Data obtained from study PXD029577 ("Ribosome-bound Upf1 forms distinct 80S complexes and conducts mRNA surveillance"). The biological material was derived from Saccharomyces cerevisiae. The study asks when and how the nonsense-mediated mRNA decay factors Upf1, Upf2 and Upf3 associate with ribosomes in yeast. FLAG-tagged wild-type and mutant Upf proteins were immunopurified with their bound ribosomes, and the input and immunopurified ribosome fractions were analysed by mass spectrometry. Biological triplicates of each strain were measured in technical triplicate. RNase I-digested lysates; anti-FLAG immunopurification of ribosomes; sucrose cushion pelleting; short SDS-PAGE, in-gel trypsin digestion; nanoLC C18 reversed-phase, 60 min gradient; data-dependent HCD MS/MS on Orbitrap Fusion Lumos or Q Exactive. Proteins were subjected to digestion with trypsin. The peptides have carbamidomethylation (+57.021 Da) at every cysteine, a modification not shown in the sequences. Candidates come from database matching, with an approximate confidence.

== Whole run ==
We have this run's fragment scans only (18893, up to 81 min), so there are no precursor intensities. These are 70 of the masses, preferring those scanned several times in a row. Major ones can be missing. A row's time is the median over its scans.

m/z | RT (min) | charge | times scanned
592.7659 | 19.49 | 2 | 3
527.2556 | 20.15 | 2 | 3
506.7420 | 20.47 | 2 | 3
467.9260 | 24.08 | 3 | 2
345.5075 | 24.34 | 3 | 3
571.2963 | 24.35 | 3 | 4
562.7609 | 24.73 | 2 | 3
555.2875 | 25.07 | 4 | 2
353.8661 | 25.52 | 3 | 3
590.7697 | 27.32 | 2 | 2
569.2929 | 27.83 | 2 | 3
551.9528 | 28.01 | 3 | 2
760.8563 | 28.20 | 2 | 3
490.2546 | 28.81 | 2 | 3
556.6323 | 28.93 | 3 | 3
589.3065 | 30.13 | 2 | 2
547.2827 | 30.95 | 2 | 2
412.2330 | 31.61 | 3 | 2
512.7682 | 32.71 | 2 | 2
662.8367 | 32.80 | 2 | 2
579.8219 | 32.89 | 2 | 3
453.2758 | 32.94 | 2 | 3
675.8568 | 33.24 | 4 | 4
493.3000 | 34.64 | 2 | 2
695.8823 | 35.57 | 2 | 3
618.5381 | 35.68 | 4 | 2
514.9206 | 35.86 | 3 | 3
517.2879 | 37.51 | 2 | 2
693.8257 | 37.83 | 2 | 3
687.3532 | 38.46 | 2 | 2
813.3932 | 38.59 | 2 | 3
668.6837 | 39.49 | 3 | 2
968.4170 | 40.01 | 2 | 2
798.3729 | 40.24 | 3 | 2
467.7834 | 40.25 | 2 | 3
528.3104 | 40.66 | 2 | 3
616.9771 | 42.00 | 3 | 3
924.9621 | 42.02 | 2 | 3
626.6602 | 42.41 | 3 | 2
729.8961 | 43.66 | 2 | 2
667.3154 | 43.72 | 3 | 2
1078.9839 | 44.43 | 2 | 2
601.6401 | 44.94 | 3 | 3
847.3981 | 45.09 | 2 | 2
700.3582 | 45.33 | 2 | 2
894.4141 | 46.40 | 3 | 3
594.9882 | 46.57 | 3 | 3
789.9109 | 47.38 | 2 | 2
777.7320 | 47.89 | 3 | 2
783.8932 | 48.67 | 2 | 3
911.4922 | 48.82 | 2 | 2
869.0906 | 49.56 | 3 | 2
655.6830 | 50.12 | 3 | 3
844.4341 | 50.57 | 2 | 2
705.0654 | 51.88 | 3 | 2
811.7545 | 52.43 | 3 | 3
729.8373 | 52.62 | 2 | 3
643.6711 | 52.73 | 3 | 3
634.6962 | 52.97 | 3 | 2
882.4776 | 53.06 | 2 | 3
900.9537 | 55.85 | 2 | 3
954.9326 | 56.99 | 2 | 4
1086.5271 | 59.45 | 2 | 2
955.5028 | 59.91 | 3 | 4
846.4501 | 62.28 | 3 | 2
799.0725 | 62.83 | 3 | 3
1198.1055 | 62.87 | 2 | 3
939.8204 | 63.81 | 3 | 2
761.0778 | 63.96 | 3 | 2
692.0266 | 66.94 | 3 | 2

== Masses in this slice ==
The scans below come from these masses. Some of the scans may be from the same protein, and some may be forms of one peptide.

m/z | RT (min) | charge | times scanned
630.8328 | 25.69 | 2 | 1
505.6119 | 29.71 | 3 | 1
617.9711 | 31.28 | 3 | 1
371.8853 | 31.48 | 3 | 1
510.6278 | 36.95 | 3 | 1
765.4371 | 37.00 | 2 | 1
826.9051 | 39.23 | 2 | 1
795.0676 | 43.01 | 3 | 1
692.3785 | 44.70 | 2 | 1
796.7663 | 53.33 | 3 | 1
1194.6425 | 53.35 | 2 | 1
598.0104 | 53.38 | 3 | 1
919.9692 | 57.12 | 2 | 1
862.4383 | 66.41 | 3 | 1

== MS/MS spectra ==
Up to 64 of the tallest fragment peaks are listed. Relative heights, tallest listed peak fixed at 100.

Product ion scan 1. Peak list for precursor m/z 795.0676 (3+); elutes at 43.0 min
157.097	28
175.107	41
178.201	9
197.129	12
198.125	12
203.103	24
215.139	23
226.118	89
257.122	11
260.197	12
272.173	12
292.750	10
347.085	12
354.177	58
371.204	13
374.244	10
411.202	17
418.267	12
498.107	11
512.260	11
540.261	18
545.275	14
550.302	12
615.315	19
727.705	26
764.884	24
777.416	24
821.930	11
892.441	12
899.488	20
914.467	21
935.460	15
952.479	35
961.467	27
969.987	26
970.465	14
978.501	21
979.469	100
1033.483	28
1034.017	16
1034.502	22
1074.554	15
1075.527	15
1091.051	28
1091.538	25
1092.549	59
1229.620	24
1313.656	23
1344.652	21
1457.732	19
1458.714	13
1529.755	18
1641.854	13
Candidate sequences:
- TTPQQWLALDHLSDTSGNGTLK (prob. 0.99)
Interpreted peaks: 175.107 [a2], 197.129 [int TL-H2O], 198.125 [int PQ-CO], 203.103 [b2], 215.139 [int TL], 226.118 [int PQ], 260.197 [y2], 354.177 [int PQQ], 418.267 [y4], 540.261 [int PQQW], 615.315 [y12++], 727.705 [y20+++], 764.884 [y15++], 777.416 [y8], 892.441 [y9], 914.467 [y17++], 961.467 [y10-H2O], 969.987 [y18-NH3++], 978.501 [y18++], 979.469 [y10], 1034.017 [y19-NH3++], 1074.554 [y11-H2O], 1075.527 [y11-NH3], 1091.051 [y20++], 1092.549 [y11], 1229.620 [y12], 1344.652 [y13], 1457.732 [y14], 1641.854 [y16]

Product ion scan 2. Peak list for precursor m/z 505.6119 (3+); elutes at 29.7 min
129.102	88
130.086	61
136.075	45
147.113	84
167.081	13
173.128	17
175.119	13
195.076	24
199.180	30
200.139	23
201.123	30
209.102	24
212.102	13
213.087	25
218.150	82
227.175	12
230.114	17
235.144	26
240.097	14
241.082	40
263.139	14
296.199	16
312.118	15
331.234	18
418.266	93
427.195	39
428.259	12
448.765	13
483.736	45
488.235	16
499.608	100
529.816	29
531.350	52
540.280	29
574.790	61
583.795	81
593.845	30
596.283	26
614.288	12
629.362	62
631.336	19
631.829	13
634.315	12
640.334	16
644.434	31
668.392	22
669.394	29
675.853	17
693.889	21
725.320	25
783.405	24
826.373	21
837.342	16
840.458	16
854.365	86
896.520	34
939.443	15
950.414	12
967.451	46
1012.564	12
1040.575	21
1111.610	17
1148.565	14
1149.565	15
Candidate sequences:
- QEAQREELISLAK (prob. 0.99)
Interpreted peaks: 129.102 [y1-H2O], 130.086 [y1-NH3], 147.113 [y1], 199.180 [int LI-CO], 200.139 [y2-H2O], 201.123 [y2-NH3], 218.150 [y2], 227.175 [int LI], 230.114 [a2], 240.097 [b2-H2O], 241.082 [b2-NH3], 312.118 [b3-NH3], 331.234 [y3], 418.266 [y4], 427.195 [b7-H2O++], 483.736 [b8-H2O++], 499.608 [prec-H2O+++], 529.816 [y9++], 531.350 [y5], 540.280 [b9-H2O++], 583.795 [b10-H2O++], 593.845 [y10++], 596.283 [b5-NH3], 629.362 [y11++], 640.334 [b11-H2O++], 644.434 [y6], 675.853 [b12-H2O++], 693.889 [y12++], 725.320 [b6-NH3], 854.365 [b7-NH3], 967.451 [b8-NH3]

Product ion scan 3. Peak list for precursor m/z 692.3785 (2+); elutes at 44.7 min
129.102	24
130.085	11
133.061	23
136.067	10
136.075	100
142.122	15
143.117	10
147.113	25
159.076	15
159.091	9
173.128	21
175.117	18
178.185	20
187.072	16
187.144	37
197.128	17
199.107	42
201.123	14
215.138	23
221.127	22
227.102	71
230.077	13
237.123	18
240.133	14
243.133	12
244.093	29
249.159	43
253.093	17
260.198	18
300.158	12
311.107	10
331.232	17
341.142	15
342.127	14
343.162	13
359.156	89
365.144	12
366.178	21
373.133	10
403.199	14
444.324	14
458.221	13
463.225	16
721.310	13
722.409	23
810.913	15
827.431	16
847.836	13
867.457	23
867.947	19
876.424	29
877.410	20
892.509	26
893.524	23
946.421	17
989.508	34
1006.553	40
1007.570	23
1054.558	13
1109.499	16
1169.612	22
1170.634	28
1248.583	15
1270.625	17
Candidate sequences:
- LTYNGIDYLALK (prob. 0.99)
Interpreted peaks: 129.102 [y1-H2O], 130.085 [y1-NH3], 136.075 [imm. Y], 147.113 [y1], 187.144 [a2], 197.128 [b2-H2O], 215.138 [b2], 260.198 [y2], 331.232 [y3], 444.324 [y4], 722.409 [y6], 892.509 [y8], 1006.553 [y9], 1169.612 [y10]

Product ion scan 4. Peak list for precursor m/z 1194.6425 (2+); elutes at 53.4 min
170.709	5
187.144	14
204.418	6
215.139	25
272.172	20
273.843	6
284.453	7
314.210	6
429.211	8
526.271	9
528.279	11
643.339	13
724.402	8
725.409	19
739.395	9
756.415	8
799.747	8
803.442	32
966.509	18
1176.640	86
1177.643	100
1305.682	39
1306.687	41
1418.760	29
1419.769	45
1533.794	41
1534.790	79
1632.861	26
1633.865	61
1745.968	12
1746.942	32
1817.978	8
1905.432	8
Candidate sequences:
- TLVSGNALVDIEPIYGPTYLPR (prob. 0.99)
Interpreted peaks: 187.144 [a2], 215.139 [b2], 272.172 [y2], 314.210 [b3], 528.279 [int PIYGP], 643.339 [b7], 739.395 [b8-NH3], 803.442 [y7], 966.509 [y8], 1176.640 [y10], 1177.643 [y10 iso1], 1305.682 [y11], 1306.687 [y11 iso1], 1418.760 [y12], 1419.769 [y12 iso1], 1533.794 [y13], 1632.861 [y14]

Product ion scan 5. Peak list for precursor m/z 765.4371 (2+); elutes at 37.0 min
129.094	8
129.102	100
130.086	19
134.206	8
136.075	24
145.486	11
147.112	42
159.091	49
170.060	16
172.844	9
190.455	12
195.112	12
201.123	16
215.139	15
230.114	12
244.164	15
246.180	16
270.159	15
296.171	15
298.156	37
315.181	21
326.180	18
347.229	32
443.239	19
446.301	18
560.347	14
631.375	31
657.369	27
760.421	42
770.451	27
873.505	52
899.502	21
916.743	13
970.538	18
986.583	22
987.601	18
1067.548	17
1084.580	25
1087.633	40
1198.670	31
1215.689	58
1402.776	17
Candidate sequences:
- KWQTLIEANVTVK (prob. 0.98)
Interpreted peaks: 129.102 [y1-H2O], 130.086 [y1-NH3], 147.112 [y1], 159.091 [imm. W], 201.123 [int VT], 215.139 [int TL], 230.114 [int QT], 246.180 [y2], 298.156 [b2-NH3], 315.181 [b2], 347.229 [y3], 443.239 [b3], 446.301 [y4], 560.347 [y5], 631.375 [y6], 657.369 [b5], 760.421 [y7], 770.451 [b6], 873.505 [y8], 899.502 [b7], 970.538 [b8], 986.583 [y9], 1067.548 [b9-NH3], 1084.580 [b9], 1087.633 [y10], 1198.670 [y11-NH3], 1215.689 [y11]

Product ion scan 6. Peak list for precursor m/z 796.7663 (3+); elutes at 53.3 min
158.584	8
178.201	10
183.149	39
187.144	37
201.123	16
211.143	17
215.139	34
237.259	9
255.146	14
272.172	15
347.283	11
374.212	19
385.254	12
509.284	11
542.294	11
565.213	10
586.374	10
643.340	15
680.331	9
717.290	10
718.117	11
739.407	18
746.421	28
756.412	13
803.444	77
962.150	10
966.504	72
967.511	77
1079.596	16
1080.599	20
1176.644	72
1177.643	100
The same neutral mass as scan 4, at another charge and at about the same time. Recurring here: that scan's b2, b7, y2, y7, y8 and y10.
Candidate sequences:
- TLVSGNALVDIEPIYGPTYLPR (prob. 0.90)
Interpreted peaks: 183.149 [int PI-CO], 187.144 [a2], 211.143 [int PI], 215.139 [b2], 255.146 [y2-NH3], 272.172 [y2], 385.254 [y3], 643.340 [b7], 739.407 [b8-NH3], 746.421 [y6], 803.444 [y7], 966.504 [y8], 967.511 [y8 iso1], 1079.596 [y9], 1080.599 [y9 iso1], 1176.644 [y10], 1177.643 [y10 iso1]

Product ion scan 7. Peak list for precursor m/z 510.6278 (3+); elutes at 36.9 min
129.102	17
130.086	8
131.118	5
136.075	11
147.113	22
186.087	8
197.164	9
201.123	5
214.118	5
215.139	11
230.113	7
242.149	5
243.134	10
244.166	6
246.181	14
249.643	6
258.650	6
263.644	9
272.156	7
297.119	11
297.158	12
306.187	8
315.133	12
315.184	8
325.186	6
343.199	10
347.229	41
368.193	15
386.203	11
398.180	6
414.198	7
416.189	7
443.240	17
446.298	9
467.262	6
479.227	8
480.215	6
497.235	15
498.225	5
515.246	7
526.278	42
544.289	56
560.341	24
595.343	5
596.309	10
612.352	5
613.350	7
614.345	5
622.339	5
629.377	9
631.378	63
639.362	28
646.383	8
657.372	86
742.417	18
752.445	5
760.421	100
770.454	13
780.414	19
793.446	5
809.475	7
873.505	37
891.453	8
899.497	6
Same neutral mass as scan 5, in a different charge state and at about the same time. The peaks in common include that scan's y1, y2, y3, y4, y5, y6, y7 and y8.
Candidate sequences:
- KWQTLIEANVTVK (prob. 0.99)
Interpreted peaks: 129.102 [y1-H2O], 130.086 [y1-NH3], 147.113 [y1], 186.087 [int AN], 201.123 [int VT], 214.118 [int NV], 215.139 [y4-NH3++], 230.113 [int QT], 243.134 [int IE], 246.181 [y2], 263.644 [b4-H2O++], 315.184 [b2], 325.186 [int QTL-H2O], 343.199 [int QTL], 347.229 [y3], 386.203 [int ANVT], 414.198 [int EANV], 443.240 [b3], 446.298 [y4], 526.278 [b4-H2O], 544.289 [b4], 560.341 [y5], 629.377 [a5], 631.378 [y6], 639.362 [b5-H2O], 657.372 [b5], 742.417 [y7-H2O], 752.445 [b6-H2O], 760.421 [y7], 770.454 [b6], 873.505 [y8], 899.497 [b7]

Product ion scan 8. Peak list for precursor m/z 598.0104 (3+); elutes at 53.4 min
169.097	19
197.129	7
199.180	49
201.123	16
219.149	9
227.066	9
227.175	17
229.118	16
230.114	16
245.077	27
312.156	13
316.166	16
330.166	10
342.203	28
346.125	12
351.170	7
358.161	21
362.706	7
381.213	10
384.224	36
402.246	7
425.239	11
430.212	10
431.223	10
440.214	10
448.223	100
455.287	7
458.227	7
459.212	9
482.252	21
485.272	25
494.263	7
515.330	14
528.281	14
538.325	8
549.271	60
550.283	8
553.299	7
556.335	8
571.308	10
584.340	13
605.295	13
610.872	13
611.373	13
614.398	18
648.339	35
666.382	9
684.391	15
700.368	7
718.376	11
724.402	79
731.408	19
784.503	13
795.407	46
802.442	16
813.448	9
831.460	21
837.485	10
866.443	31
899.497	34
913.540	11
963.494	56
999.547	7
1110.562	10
Candidate sequences:
- TEDIIPPLEGIVIVQR (prob. 0.90)
Interpreted peaks: 346.125 [b3], 402.246 [y3], 459.212 [b4], 515.330 [y4], 610.872 [y11++], 611.373 [y11++ iso1], 614.398 [y5], 784.503 [y7], 837.485 [y15-NH3++], 913.540 [y8]

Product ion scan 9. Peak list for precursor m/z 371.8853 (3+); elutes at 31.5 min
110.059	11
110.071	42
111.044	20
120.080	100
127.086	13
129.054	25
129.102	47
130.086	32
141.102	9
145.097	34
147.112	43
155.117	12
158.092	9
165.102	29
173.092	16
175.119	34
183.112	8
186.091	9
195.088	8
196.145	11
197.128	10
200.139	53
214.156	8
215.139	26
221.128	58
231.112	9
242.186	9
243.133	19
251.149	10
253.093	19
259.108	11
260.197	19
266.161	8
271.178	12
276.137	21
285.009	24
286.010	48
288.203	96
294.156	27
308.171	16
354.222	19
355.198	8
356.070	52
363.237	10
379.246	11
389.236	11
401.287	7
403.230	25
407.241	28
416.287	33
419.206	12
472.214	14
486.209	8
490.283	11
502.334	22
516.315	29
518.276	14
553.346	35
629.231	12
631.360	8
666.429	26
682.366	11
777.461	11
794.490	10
Candidate sequences:
- ATFQIHGVLK (prob. 0.99)
Interpreted peaks: 110.071 [imm. H], 120.080 [imm. F], 129.102 [y1-H2O], 130.086 [y1-NH3], 145.097 [a2], 147.112 [y1], 173.092 [b2], 242.186 [y2-H2O], 260.197 [y2], 294.156 [int HGV], 308.171 [int IHG], 389.236 [y7-NH3++], 407.241 [int IHGV], 416.287 [y4], 553.346 [y5], 666.429 [y6], 777.461 [y7-NH3], 794.490 [y7]

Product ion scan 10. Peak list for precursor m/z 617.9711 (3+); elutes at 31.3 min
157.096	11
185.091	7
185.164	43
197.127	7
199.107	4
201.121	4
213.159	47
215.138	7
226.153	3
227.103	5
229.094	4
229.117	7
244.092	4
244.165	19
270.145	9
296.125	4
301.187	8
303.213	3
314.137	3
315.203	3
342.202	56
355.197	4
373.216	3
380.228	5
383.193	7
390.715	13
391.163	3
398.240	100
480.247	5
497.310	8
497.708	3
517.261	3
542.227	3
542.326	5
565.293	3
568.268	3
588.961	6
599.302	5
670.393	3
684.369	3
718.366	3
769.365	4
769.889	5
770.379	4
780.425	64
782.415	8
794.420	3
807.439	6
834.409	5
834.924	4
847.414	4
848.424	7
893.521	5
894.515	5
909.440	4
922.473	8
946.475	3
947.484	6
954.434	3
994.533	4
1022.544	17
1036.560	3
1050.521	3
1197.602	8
Candidate sequences:
- SPENNIFQDHQLNAPK (prob. 0.99)
Interpreted peaks: 157.096 [a2], 185.091 [b2], 226.153 [y2-H2O], 244.165 [y2], 296.125 [b3-H2O], 314.137 [b3], 315.203 [y3], 517.261 [y9-NH3++], 542.227 [b5], 542.326 [y5], 588.961 [y15+++], 599.302 [y10++], 670.393 [y6], 769.365 [b13++], 769.889 [y13++], 807.439 [y7], 834.409 [y14++], 922.473 [y8], 1050.521 [y9], 1197.602 [y10]
Likely also present: IVEIPGEVPPGK/2 at m/z 617.86, with 213.159 [b2], 301.187 [y3], 342.202 [b3], 398.240 [y4], 497.310 [y5], 780.425 [y8], 1022.544 [y10]

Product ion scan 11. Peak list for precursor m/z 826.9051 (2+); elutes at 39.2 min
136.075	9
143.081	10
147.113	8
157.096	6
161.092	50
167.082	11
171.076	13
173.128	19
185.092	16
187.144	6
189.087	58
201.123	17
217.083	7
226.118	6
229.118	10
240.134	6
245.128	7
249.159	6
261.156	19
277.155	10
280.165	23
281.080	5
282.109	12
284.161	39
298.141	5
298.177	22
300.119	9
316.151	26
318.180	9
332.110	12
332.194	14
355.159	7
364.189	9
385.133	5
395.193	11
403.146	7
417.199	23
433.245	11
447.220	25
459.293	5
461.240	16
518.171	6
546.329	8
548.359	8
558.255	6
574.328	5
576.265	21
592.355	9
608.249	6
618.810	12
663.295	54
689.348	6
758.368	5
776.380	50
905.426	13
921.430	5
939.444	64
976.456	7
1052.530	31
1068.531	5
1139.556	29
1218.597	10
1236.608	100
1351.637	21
Candidate sequences:
- TSLDPSLYLSEDANK (prob. 0.99)
Interpreted peaks: 136.075 [imm. Y], 147.113 [y1], 157.096 [int PS-CO], 161.092 [a2], 167.082 [int PS-H2O], 171.076 [b2-H2O], 173.128 [int SL-CO], 185.092 [int PS], 189.087 [b2], 201.123 [int SL], 217.083 [int SE], 229.118 [int LD], 249.159 [int LY-CO], 261.156 [y2], 277.155 [int LY], 280.165 [int PSL-H2O], 282.109 [int DPS-H2O], 284.161 [b3-H2O], 298.141 [int SLD-H2O], 298.177 [int PSL], 300.119 [int DPS], 316.151 [int SLD], 332.110 [int SED], 332.194 [y3], 364.189 [int SLY], 403.146 [int SEDA], 417.199 [b4], 447.220 [y4], 461.240 [int PSLY], 558.255 [y5-H2O], 574.328 [int PSLYL], 576.265 [y5], 618.810 [y11++], 663.295 [y6], 758.368 [y7-H2O], 776.380 [y7], 921.430 [y8-H2O], 939.444 [y8], 1052.530 [y9], 1139.556 [y10], 1218.597 [y11-H2O], 1236.608 [y11], 1351.637 [y12]

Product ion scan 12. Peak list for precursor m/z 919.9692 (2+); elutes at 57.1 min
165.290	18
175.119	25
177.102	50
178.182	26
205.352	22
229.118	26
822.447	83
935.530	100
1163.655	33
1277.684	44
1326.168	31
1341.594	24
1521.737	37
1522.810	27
Candidate sequences:
- GFLDENDILSLYGLNR (prob. 0.90)
Interpreted peaks: 175.119 [y1], 177.102 [a2], 229.118 [int LD], 822.447 [y7], 935.530 [y8], 1277.684 [y11]

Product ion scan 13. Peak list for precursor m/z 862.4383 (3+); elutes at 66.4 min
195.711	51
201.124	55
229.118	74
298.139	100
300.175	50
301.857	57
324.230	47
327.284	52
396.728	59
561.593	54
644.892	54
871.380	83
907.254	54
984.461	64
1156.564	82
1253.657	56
Candidate sequences:
- DLSFPILISSDLQTAISNADSSYK (prob. 0.60)
Interpreted peaks: 201.124 [a2], 229.118 [b2], 298.139 [b3-H2O], 324.230 [int PIL], 871.380 [y8], 984.461 [y9], 1156.564 [y11]

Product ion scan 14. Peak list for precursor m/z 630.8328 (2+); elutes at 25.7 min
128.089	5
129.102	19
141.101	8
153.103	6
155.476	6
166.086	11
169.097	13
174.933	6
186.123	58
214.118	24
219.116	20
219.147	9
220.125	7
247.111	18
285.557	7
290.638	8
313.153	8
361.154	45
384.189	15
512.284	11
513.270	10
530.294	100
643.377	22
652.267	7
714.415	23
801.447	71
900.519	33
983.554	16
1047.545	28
Candidate sequences:
- NVM[+15.9949]VSALPTNAK (prob. 0.99)
Interpreted peaks: 129.102 [y1-H2O], 186.123 [a2], 214.118 [b2], 219.116 [int VM[+15.9949]-CO], 247.111 [int VM[+15.9949]], 313.153 [int PTN], 361.154 [b3], 384.189 [int PTNA], 512.284 [y5-H2O], 513.270 [y5-NH3], 530.294 [y5], 643.377 [y6], 714.415 [y7], 801.447 [y8], 900.519 [y9], 983.554 [y10-CH4SO], 1047.545 [y10]

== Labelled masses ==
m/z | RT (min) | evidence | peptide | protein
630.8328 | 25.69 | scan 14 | NVM[+15.9949]VSALPTNAK | MET5
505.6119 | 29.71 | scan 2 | QEAQREELISLAK | MET5
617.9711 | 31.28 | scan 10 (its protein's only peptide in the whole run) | SPENNIFQDHQLNAPK | SAY1 (rests on one peptide)
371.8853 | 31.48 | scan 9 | ATFQIHGVLK | MET5
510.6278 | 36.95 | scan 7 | KWQTLIEANVTVK | RPS1B (or a close relative)
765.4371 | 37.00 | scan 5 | KWQTLIEANVTVK | RPS1B (or a close relative)
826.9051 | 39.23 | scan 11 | TSLDPSLYLSEDANK | MET5
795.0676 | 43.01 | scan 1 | TTPQQWLALDHLSDTSGNGTLK | MET5
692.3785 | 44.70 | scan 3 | LTYNGIDYLALK | RIO2
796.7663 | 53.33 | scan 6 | TLVSGNALVDIEPIYGPTYLPR | MET5
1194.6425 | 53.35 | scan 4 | TLVSGNALVDIEPIYGPTYLPR | MET5
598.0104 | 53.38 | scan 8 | TEDIIPPLEGIVIVQR | MET5
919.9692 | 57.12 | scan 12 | GFLDENDILSLYGLNR | SSP120
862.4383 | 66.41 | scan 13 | DLSFPILISSDLQTAISNADSSYK (uncertain) | MET5, if the peptide is right

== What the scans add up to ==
- Scans 1, 2, 4, 6, 8, 9, 11 and 14: 7 peptides of Sulfite reductase [NADPH] subunit beta (MET5, P47169). These scans cover residues 388-415, 923-944, 949-958, 985-996, 1052-1073 and 1140-1155 of its 1442 residues. Scan 13 may belong here too.